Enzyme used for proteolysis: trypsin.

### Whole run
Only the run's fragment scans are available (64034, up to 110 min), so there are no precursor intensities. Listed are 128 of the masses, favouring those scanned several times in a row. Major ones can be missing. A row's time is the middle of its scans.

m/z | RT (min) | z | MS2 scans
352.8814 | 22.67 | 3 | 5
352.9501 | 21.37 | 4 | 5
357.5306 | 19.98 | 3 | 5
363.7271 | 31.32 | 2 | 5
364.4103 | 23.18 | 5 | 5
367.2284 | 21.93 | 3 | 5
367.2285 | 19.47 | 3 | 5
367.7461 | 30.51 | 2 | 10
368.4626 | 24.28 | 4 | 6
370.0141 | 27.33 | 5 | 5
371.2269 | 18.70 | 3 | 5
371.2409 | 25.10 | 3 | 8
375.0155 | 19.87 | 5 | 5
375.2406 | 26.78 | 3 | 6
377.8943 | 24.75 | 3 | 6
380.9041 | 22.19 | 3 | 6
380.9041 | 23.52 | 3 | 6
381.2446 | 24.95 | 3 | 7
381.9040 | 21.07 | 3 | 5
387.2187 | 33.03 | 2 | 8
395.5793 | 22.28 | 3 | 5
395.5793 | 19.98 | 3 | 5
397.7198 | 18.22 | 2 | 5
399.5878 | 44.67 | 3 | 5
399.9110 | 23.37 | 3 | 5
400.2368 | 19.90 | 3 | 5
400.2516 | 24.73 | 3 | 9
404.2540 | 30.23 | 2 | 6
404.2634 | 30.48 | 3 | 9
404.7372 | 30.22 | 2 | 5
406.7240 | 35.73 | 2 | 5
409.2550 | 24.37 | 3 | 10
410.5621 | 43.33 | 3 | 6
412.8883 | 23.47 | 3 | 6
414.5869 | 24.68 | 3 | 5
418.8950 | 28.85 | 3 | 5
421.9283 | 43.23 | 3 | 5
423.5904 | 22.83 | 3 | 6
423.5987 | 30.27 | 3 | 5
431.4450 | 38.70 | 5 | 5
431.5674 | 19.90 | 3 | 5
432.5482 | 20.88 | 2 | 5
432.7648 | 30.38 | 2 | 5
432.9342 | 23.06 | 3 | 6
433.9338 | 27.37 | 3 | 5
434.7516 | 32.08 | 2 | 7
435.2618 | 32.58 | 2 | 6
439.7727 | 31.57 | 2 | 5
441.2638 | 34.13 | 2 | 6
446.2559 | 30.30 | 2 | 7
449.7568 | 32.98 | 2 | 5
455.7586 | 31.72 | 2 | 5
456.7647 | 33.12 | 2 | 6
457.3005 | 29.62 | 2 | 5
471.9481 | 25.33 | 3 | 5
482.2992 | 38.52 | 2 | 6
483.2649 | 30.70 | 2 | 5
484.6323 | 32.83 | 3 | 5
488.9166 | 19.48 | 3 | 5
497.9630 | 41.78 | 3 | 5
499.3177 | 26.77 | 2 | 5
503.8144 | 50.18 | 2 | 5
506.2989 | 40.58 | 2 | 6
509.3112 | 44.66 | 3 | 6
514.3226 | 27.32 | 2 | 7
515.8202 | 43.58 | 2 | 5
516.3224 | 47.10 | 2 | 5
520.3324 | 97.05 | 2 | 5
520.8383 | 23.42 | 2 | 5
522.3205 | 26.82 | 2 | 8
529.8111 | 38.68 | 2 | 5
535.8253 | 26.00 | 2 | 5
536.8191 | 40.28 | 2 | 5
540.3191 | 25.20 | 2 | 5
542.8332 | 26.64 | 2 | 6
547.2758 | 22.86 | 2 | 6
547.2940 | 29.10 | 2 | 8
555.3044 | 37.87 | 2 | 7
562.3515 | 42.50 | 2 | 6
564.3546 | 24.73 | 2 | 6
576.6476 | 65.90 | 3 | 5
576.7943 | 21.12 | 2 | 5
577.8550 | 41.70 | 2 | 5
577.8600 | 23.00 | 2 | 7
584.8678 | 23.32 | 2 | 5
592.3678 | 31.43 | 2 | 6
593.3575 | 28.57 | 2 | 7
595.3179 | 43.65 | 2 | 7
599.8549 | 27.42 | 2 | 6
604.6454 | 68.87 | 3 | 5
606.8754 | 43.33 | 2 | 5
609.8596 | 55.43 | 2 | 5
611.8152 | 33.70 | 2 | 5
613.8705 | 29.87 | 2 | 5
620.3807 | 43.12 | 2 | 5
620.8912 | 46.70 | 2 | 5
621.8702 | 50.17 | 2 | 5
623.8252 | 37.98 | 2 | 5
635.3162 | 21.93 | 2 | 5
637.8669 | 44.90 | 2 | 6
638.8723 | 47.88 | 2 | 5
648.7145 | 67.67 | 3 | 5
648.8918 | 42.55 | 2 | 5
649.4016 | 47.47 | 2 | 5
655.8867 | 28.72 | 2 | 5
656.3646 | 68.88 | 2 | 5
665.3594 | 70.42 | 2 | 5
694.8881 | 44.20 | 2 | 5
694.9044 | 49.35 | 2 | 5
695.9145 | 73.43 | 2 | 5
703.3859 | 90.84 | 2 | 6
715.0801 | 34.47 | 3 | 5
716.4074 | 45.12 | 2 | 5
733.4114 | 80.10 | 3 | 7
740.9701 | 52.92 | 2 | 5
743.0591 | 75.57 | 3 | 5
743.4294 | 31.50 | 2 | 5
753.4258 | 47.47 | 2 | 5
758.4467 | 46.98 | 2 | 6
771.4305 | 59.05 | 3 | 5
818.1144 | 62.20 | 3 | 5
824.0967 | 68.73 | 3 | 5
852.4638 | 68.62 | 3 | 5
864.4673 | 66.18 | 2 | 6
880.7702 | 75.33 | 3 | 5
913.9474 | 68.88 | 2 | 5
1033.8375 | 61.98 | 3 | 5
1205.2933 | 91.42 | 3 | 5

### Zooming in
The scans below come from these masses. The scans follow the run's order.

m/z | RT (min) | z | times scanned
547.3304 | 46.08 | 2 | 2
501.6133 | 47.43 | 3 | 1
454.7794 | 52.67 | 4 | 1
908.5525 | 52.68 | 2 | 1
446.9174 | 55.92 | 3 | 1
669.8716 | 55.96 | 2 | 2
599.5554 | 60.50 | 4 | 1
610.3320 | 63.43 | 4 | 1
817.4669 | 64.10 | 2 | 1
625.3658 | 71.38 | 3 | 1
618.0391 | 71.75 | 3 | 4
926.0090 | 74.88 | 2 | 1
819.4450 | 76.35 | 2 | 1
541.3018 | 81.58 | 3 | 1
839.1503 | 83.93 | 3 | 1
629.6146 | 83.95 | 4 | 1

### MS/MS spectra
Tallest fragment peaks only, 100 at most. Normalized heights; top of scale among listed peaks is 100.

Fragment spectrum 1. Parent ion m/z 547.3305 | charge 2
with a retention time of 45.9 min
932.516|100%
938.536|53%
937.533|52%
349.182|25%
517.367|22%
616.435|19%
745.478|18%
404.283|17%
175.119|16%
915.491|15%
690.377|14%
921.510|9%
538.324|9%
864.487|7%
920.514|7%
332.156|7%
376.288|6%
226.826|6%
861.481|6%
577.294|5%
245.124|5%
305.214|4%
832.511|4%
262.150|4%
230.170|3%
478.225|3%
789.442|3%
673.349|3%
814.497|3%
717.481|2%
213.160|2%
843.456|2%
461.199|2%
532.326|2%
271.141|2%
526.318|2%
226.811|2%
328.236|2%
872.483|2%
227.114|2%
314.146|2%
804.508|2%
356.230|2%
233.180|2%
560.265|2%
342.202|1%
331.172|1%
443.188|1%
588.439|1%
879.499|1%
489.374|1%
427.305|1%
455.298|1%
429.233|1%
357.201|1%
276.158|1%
First choice: [+304.2071]-VLVESSR - 99%
Peak identities:
175.119	y1+
262.150	y2+
349.182	y3+
478.225	y4+
577.294	y5+
690.377	y6+
404.283	b1+
517.367	b2+
616.435	b3+
745.478	b4+
832.511	b5+
245.124	y2-NH3+
331.172	y3-H2O+
332.156	y3-NH3+
461.199	y4-NH3+
560.265	y5-NH3+
673.349	y6-NH3+
814.497	b5-H2O+
376.288	a1+
489.374	a2+
588.439	a3+
717.481	a4+
538.324	precursor-H2O++
342.202	internal LVE
429.233	internal LVES
305.214	whole tag

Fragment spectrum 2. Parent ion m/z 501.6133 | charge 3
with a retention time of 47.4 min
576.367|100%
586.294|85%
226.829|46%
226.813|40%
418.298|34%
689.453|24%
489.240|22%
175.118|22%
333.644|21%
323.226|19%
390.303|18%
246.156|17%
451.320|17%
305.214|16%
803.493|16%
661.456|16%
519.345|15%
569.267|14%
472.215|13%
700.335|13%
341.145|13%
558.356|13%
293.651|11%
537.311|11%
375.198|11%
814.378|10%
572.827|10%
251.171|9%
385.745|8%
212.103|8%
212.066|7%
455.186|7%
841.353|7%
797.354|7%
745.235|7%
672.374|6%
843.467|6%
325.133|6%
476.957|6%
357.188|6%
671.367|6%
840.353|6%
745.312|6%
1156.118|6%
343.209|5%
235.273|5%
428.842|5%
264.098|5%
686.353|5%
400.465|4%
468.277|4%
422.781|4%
First choice: [+304.2071]-ITGINNPNEAR - 99%
Peak identities:
175.118	y1+
246.156	y2+
375.198	y3+
489.240	y4+
586.294	y5+
293.651	y5++
700.335	y6+
814.378	y7+
418.298	b1+
519.345	b2+
576.367	b3+
689.453	b4+
803.493	b5+
357.188	y3-H2O+
472.215	y4-NH3+
569.267	y5-NH3+
797.354	y7-NH3+
558.356	b3-H2O+
390.303	a1+
661.456	a4+
212.103	internal NP
341.145	internal PNE
455.186	internal NPNE
305.214	whole tag

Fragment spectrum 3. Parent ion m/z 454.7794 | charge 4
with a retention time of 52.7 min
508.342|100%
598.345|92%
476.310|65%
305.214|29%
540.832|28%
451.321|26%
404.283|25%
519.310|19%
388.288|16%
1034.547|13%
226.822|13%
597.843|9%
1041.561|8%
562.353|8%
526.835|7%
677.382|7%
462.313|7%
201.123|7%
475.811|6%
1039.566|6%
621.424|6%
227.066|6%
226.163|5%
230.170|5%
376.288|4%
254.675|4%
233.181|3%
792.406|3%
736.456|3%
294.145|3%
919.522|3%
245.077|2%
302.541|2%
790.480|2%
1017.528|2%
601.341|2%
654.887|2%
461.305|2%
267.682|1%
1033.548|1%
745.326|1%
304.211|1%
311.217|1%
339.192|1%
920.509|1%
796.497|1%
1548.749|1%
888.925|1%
First choice: [+304.2071]-VDK[+304.2071]EDLGK[+304.2071] - 99%
Peak identities:
451.321	y1+
226.163	y1++
508.342	y2+
254.675	y2++
621.424	y3+
311.217	y3++
736.456	y4+
404.283	b1+
519.310	b2+
476.310	b3++
540.832	b4++
598.345	b5++
654.887	b6++
376.288	a1+
227.066	internal ED-H2O
245.077	internal ED
562.353	internal K[+304.2071]E
677.382	internal DK[+304.2071]E
792.406	internal DK[+304.2071]ED
305.214	whole tag

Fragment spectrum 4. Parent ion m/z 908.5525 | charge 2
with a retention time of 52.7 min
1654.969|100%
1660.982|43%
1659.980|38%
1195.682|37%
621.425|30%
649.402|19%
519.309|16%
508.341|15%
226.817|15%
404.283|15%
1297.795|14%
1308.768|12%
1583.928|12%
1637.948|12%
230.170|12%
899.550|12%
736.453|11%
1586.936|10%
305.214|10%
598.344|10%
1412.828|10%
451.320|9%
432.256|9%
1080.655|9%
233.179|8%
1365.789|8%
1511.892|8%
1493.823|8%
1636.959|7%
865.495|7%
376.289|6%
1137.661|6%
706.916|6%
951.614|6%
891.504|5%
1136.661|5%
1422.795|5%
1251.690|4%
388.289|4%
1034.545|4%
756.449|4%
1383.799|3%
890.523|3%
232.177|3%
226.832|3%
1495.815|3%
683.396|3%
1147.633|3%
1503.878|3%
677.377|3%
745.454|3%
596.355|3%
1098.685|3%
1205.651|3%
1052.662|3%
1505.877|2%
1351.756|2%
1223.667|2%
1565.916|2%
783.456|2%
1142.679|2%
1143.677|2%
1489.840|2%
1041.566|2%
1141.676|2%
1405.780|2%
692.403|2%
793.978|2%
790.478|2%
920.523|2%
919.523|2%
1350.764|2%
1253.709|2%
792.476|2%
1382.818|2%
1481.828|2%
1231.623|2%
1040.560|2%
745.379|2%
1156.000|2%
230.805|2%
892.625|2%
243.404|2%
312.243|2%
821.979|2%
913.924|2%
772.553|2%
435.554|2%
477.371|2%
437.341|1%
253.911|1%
The same neutral mass as scan 3, in a different charge state and at about the same time. Recurring here: scan 3's b1+, b2+, b5++, y1+, y2+, y3+ and y4+.
First choice: [+304.2071]-VDK[+304.2071]EDLGK[+304.2071] - 99%
Peak identities:
451.320	y1+
508.341	y2+
621.425	y3+
736.453	y4+
865.495	y5+
1297.795	y6+
649.402	y6++
1412.828	y7+
706.916	y7++
404.283	b1+
519.309	b2+
951.614	b3+
1080.655	b4+
1195.682	b5+
598.344	b5++
1308.768	b6+
1365.789	b7+
683.396	b7++
376.289	a1+
1052.662	a4+
899.550	precursor-H2O++
677.377	internal DK[+304.2071]E
305.214	whole tag

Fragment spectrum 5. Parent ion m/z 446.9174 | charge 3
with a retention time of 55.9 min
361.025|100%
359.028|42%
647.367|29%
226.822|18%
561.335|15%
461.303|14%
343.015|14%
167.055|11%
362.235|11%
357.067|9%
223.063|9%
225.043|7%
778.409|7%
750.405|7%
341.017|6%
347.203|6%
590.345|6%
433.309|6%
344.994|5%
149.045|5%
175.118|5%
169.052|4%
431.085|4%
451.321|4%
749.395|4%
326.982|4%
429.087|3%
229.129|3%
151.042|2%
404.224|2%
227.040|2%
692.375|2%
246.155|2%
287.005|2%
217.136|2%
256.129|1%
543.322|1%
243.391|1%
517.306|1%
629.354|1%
First choice: [+304.2071]-GVEGMITTAR - 99%
Peak identities:
175.118	y1+
246.155	y2+
347.203	y3+
561.335	y5+
692.375	y6+
749.395	y7+
362.235	b1+
461.303	b2+
590.345	b3+
647.367	b4+
778.409	b5+
229.129	y2-NH3+
543.322	y5-H2O+
629.354	b4-H2O+
433.309	a2+

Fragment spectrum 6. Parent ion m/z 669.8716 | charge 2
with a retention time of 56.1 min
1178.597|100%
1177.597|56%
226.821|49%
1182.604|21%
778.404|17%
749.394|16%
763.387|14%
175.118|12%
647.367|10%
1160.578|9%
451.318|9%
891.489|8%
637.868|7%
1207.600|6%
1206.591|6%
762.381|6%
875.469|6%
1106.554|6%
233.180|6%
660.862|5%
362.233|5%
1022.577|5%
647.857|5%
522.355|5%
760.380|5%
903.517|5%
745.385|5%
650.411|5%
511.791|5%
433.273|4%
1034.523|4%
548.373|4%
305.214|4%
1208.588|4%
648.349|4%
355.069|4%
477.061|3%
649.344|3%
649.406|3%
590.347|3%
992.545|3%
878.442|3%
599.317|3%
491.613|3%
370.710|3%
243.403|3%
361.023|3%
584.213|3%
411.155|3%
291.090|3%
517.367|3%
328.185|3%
The same neutral mass as scan 5, in a different charge state and at about the same time. Recurring here: that scan's b1+, b3+, b4+, b5+, y1+ and y7+.
First choice: [+304.2071]-GVEGMITTAR - 99%
Peak identities:
175.118	y1+
749.394	y7+
878.442	y8+
362.233	b1+
590.347	b3+
647.367	b4+
778.404	b5+
891.489	b6+
992.545	b7+
660.862	precursor-H2O++
305.214	whole tag

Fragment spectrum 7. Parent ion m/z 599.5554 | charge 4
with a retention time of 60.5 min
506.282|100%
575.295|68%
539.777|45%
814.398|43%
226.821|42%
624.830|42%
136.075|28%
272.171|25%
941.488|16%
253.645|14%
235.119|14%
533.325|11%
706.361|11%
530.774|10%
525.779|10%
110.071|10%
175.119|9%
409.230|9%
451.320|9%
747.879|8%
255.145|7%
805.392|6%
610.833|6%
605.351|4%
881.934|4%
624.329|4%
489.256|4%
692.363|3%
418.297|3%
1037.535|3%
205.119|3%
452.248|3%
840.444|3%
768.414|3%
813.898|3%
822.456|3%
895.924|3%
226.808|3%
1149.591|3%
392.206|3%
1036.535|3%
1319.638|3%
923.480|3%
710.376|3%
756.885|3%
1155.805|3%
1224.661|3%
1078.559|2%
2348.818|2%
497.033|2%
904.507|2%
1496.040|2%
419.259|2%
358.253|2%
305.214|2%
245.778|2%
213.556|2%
First choice: [+304.2071]-IDYSGTHAVYTDYVPHPR - 99%
Peak identities:
175.119	y1+
272.171	y2+
409.230	y3+
205.119	y3++
506.282	y4+
253.645	y4++
605.351	y5+
768.414	y6+
418.297	b1+
533.325	b2+
840.444	b5+
941.488	b6+
539.777	b7++
1149.591	b8+
575.295	b8++
624.830	b9++
706.361	b10++
756.885	b11++
814.398	b12++
895.924	b13++
255.145	y2-NH3+
392.206	y3-NH3+
489.256	y4-NH3+
923.480	b6-H2O+
530.774	b7-H2O++
747.879	b11-H2O++
805.392	b12-H2O++
235.119	internal PH
110.071	H immonium
136.075	Y immonium
305.214	whole tag

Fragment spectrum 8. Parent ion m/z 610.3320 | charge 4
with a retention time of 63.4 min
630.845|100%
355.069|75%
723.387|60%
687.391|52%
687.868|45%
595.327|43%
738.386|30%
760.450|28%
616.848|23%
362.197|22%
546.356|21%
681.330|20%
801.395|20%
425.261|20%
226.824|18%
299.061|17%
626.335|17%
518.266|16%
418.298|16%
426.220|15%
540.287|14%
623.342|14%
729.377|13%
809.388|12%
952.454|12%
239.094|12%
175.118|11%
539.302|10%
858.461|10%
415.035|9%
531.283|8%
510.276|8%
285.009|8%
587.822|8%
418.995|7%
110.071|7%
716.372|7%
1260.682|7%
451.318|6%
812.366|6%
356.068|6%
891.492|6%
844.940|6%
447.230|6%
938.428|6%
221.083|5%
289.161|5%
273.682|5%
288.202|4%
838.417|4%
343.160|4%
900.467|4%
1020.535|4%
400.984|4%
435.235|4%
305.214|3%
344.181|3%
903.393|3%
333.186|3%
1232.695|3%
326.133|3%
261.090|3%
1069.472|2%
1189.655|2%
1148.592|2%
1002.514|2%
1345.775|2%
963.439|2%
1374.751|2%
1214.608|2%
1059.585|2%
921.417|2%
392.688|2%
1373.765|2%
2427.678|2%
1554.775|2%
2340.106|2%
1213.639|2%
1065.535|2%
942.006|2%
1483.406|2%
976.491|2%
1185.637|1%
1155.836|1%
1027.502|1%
First choice: [+304.2071]-IDRGEGSLGALINDPSIHNR - 99%
Peak identities:
175.118	y1+
289.161	y2+
426.220	y3+
539.302	y4+
626.335	y5+
723.387	y6+
362.197	y6++
838.417	y7+
952.454	y8+
1065.535	y9+
418.298	b1+
510.276	b7++
1189.655	b9+
595.327	b9++
1260.682	b10+
630.845	b10++
1373.765	b11+
687.391	b11++
858.461	b14++
1002.514	b7-NH3+
1232.695	a10+
1345.775	a11+
343.160	internal IND
435.235	internal PSIH
110.071	H immonium
305.214	whole tag

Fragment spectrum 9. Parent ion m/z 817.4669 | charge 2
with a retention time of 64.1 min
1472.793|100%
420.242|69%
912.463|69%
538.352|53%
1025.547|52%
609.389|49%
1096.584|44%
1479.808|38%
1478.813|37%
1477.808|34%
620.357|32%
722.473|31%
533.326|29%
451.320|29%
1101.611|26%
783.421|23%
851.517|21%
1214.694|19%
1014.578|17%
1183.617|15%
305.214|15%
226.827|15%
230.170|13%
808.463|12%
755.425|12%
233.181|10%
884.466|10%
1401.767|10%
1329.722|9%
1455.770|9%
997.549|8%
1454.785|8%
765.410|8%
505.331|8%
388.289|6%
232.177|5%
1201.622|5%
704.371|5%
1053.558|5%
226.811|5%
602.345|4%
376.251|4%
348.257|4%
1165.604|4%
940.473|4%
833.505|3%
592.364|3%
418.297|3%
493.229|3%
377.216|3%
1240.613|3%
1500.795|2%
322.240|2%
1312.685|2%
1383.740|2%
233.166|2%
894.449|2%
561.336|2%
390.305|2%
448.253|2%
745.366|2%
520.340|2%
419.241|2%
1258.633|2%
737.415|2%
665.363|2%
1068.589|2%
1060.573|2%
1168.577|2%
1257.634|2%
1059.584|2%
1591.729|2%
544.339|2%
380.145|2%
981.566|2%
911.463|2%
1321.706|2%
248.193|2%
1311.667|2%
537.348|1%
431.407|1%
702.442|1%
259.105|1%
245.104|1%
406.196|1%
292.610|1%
First choice: [+304.2071]-DISYELASK[+304.2071] - 99%
Peak identities:
451.320	y1+
538.352	y2+
609.389	y3+
722.473	y4+
851.517	y5+
1014.578	y6+
1101.611	y7+
1214.694	y8+
420.242	b1+
533.326	b2+
620.357	b3+
783.421	b4+
912.463	b5+
1025.547	b6+
1096.584	b7+
1183.617	b8+
520.340	y2-H2O+
833.505	y5-H2O+
997.549	y6-NH3+
602.345	b3-H2O+
765.410	b4-H2O+
894.449	b5-H2O+
1165.604	b8-H2O+
505.331	a2+
592.364	a3+
755.425	a4+
884.466	a5+
1068.589	a7+
808.463	precursor-H2O++
380.145	internal SYE
406.196	internal YEL
493.229	internal ISYE
305.214	whole tag

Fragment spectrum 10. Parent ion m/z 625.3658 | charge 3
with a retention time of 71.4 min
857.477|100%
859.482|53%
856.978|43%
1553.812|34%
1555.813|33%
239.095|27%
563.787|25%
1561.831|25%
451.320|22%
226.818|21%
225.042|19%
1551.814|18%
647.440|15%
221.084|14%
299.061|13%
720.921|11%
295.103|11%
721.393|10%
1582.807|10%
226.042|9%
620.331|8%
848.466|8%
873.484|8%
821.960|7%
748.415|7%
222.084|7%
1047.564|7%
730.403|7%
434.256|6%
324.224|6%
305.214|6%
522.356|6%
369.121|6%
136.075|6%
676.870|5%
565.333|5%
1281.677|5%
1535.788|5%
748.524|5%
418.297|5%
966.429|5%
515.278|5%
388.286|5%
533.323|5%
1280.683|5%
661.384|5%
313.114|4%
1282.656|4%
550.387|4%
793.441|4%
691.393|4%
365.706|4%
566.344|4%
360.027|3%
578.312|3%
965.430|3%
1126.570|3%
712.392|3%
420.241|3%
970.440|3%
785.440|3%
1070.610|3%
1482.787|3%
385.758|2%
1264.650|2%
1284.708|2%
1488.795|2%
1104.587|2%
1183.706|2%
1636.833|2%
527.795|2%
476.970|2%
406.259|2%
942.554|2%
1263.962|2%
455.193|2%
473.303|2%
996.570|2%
First choice: [+304.2071]-ESGIIQGDLIAK[+304.2071] + a sodium ion in place of a proton (+21.982 Da) (site open) - 40%
Peak identities:
451.320	y1+
522.356	y2+
748.524	y4+
942.554	y6+
1070.610	y7+
1183.706	y8+
720.921	y11++
434.256	b1+
578.312	b3+
691.393	b4+
1126.570	b8+
406.259	a1+
305.214	whole tag

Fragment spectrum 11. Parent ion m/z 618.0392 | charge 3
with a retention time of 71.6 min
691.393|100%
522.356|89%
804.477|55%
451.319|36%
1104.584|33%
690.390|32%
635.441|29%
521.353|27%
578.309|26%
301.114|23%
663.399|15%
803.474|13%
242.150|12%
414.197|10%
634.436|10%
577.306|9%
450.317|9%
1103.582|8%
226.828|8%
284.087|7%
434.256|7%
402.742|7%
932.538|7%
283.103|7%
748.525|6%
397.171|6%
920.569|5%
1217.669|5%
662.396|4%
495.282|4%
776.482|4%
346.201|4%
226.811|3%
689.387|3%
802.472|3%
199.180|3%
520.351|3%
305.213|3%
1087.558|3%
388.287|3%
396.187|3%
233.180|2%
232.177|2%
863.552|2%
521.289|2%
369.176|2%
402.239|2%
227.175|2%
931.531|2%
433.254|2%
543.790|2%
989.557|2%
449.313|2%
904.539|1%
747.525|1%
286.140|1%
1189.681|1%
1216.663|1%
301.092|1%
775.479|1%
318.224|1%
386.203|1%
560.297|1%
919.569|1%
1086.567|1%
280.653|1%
First choice: [+304.2071]-ESGIIQGDLIAK[+304.2071] - 99%
Peak identities:
451.319	y1+
522.356	y2+
635.441	y3+
318.224	y3++
748.525	y4+
863.552	y5+
920.569	y6+
434.256	b1+
521.289	b2+
578.309	b3+
691.393	b4+
804.477	b5+
932.538	b6+
989.557	b7+
1104.584	b8+
1217.669	b9+
560.297	b3-H2O+
1086.567	b8-H2O+
1087.558	b8-NH3+
663.399	a4+
776.482	a5+
904.539	a6+
199.180	internal II-CO
227.175	internal II
242.150	internal IQ
286.140	internal GDL
301.114	internal QGD
414.197	internal IQGD
305.213	whole tag

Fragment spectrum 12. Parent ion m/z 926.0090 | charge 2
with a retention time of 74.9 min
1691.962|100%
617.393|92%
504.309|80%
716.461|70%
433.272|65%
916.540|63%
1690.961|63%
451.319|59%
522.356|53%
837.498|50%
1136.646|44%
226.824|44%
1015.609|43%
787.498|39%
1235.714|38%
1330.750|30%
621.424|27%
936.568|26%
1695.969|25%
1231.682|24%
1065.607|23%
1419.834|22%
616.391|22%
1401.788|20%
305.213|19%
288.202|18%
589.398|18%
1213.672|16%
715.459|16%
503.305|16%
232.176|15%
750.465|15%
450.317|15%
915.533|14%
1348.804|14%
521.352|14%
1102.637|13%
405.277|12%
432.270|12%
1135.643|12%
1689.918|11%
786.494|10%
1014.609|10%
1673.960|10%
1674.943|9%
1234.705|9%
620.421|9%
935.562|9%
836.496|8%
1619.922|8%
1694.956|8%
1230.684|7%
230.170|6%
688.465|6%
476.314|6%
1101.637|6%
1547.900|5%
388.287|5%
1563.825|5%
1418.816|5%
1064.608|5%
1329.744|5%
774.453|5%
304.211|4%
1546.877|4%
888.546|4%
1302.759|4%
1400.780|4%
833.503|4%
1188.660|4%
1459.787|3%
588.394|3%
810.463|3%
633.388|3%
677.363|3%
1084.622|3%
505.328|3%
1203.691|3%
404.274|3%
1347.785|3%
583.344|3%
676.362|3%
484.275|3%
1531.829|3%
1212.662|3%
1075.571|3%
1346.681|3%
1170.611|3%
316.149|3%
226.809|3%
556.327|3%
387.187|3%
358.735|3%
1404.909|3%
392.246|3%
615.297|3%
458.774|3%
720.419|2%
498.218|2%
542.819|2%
First choice: [+304.2071]-SLQSINTSLEADLR - 90%
Peak identities:
288.202	y2+
1346.681	y12+
1459.787	y13+
392.246	b1+
505.328	b2+
633.388	b3+
720.419	b4+
833.503	b5+
1135.643	b8+
1563.825	b12+
1230.684	b9-H2O+
1231.682	b9-NH3+
305.213	whole tag
Apparently also in the isolation window: [+304.2071]-QAIVAEVSEVAK[+304.2071] (2+), giving y1+ 451.319, b2+ 504.309, y2+ 522.356, b3+ 617.393, y3+ 621.424, b4+ 716.461, y4+ 750.465, b5+ 787.498, y5+ 837.498, b6+ 916.540, y6+ 936.568, b7+ 1015.609, y7+ 1065.607, b8+ 1102.637, y8+ 1136.646, y9+ 1235.714, b10+ 1330.750, y10+ 1348.804, b11+ 1401.788, y11+ 1419.834

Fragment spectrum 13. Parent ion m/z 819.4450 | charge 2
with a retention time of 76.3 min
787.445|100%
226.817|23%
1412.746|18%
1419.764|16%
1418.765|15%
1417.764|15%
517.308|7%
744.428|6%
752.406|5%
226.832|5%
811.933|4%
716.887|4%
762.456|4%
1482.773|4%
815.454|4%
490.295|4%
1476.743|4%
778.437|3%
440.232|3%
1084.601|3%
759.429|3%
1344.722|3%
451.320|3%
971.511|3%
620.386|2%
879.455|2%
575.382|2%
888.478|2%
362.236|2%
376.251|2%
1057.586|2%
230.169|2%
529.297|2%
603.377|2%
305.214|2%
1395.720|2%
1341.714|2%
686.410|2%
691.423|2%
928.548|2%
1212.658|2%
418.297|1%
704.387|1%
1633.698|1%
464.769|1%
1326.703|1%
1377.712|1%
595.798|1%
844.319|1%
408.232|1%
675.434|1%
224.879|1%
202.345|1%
First choice: [+304.2071]-GQLM[+15.9949]EIESALAR - 90%
Peak identities:
517.308	y5+
759.429	y7+
888.478	y8+
362.236	b1+
490.295	b2+
603.377	b3+
879.455	b5+
971.511	y9-CH4SO+
1084.601	y10-CH4SO+
1212.658	y11-CH4SO+
686.410	b4-CH4SO+
815.454	b5-CH4SO+
1057.586	b7-CH4SO+
575.382	a3+
787.445	precursor-CH4SO++
305.214	whole tag

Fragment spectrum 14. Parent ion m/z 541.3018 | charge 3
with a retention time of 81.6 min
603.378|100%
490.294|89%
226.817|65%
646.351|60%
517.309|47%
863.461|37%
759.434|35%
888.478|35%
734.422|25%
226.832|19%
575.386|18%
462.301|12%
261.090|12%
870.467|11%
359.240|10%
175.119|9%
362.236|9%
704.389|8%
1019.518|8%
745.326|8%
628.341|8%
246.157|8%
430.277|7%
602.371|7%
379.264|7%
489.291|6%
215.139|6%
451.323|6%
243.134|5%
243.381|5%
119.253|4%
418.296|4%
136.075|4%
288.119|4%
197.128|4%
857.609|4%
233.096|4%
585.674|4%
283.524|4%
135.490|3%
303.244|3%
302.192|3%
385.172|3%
Compared with scan 13, the neutral mass is about 15.99 Da lighter. Shared peaks include that scan's b1+, b2+, b3+, y5+, y7+ and y8+. Shifted by that mass: that scan's b5+ to 863.461.
First choice: [+304.2071]-GQLMEIESALAR - 99%
Peak identities:
175.119	y1+
246.157	y2+
359.240	y3+
430.277	y4+
517.309	y5+
646.351	y6+
759.434	y7+
888.478	y8+
1019.518	y9+
362.236	b1+
490.294	b2+
603.378	b3+
734.422	b4+
863.461	b5+
628.341	y6-H2O+
870.467	y8-H2O+
462.301	a2+
575.386	a3+
215.139	internal EI-CO
233.096	internal ME-CO
243.134	internal EI
261.090	internal ME
288.119	internal ESA

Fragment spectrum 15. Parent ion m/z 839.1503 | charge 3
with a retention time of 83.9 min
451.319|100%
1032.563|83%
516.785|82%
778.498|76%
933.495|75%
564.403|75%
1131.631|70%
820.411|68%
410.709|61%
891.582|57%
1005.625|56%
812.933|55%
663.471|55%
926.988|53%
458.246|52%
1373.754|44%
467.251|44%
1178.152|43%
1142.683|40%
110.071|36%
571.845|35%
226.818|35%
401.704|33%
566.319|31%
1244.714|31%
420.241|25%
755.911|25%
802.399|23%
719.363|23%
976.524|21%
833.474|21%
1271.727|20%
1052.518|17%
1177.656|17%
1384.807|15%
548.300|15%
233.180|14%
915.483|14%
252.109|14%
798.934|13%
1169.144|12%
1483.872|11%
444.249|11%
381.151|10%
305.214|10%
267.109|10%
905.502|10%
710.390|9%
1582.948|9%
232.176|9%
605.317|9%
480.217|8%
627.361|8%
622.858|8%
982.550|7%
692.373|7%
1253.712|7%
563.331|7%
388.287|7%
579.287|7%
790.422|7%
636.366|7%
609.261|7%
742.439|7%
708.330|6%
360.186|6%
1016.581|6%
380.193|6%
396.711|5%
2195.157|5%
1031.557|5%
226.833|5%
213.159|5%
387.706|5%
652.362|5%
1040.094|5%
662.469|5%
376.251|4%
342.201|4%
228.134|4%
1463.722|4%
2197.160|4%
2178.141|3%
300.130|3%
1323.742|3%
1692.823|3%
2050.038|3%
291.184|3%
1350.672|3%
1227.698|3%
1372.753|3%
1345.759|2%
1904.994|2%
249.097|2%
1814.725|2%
First choice: [+304.2071]-DQGNTIVVIEHNLDVIK[+304.2071] - 99%
Peak identities:
451.319	y1+
564.403	y2+
663.471	y3+
778.498	y4+
891.582	y5+
1005.625	y6+
1142.683	y7+
571.845	y7++
1271.727	y8+
636.366	y8++
1384.807	y9+
1483.872	y10+
742.439	y10++
1582.948	y11+
420.241	b1+
548.300	b2+
605.317	b3+
719.363	b4+
820.411	b5+
933.495	b6+
1032.563	b7+
1131.631	b8+
1244.714	b9+
1373.754	b10+
755.911	b11++
812.933	b12++
926.988	b14++
976.524	b15++
563.331	y7-NH3++
1253.712	y8-H2O+
627.361	y8-H2O++
1040.094	y16-NH3++
802.399	b5-H2O+
915.483	b6-H2O+
1227.698	b9-NH3+
905.502	a6+
1345.759	a10+
833.474	precursor-NH3+++
213.159	internal IV
228.134	internal NL
249.097	internal EH-H2O
252.109	internal HN
267.109	internal EH
300.130	internal QGN
342.201	internal VIE
380.193	internal IEH
381.151	internal EHN
480.217	internal HNLD
110.071	H immonium
305.214	whole tag

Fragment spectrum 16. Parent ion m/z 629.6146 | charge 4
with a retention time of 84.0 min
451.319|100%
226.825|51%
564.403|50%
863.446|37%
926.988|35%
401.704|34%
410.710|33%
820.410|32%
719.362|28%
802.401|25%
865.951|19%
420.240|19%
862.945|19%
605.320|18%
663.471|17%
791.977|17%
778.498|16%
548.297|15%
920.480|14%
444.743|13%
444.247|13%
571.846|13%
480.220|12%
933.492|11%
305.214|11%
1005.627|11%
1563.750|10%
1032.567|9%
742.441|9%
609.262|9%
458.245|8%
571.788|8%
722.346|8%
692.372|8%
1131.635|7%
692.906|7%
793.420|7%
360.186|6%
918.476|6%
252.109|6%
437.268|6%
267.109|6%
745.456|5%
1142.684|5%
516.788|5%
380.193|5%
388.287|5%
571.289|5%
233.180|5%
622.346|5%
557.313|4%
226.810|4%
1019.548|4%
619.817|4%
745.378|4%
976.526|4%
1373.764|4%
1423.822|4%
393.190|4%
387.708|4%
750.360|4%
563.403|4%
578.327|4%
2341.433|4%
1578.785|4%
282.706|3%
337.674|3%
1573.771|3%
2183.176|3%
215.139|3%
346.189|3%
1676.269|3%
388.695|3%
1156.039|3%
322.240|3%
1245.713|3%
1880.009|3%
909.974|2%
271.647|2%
The same neutral mass as scan 15, at another charge and at about the same time. Shared peaks include scan 15's y1+, y2+, y3+, y4+, y6+, y7+, y7++ and y10++.
First choice: [+304.2071]-DQGNTIVVIEHNLDVIK[+304.2071] - 99%
Peak identities:
451.319	y1+
564.403	y2+
282.706	y2++
663.471	y3+
778.498	y4+
1005.627	y6+
1142.684	y7+
571.846	y7++
692.906	y9++
742.441	y10++
791.977	y11++
420.240	b1+
548.297	b2+
605.320	b3+
719.362	b4+
820.410	b5+
933.492	b6+
1032.567	b7+
1131.635	b8+
1373.764	b10+
926.988	b14++
976.526	b15++
802.401	b5-H2O+
918.476	b14-NH3++
215.139	internal TI
252.109	internal HN
267.109	internal EH
380.193	internal IEH
480.220	internal HNLD
305.214	whole tag

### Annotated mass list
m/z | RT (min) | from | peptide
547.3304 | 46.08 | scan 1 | [+304.2071]-VLVESSR
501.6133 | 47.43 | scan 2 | [+304.2071]-ITGINNPNEAR
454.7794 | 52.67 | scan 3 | [+304.2071]-VDK[+304.2071]EDLGK[+304.2071]
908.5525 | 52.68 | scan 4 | [+304.2071]-VDK[+304.2071]EDLGK[+304.2071]
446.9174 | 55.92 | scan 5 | [+304.2071]-GVEGMITTAR
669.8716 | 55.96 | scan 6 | [+304.2071]-GVEGMITTAR
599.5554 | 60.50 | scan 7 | [+304.2071]-IDYSGTHAVYTDYVPHPR
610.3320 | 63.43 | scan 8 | [+304.2071]-IDRGEGSLGALINDPSIHNR
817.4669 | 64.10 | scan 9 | [+304.2071]-DISYELASK[+304.2071]
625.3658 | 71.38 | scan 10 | [+304.2071]-ESGIIQGDLIAK[+304.2071] and a sodium ion in place of a proton (+21.982 Da), position not fixed by the fragments (only a guess)
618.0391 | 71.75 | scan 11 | [+304.2071]-ESGIIQGDLIAK[+304.2071]
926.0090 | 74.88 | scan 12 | [+304.2071]-SLQSINTSLEADLR
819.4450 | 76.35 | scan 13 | [+304.2071]-GQLM[+15.9949]EIESALAR
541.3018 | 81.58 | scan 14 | [+304.2071]-GQLMEIESALAR
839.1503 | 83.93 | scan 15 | [+304.2071]-DQGNTIVVIEHNLDVIK[+304.2071]
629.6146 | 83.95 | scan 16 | [+304.2071]-DQGNTIVVIEHNLDVIK[+304.2071]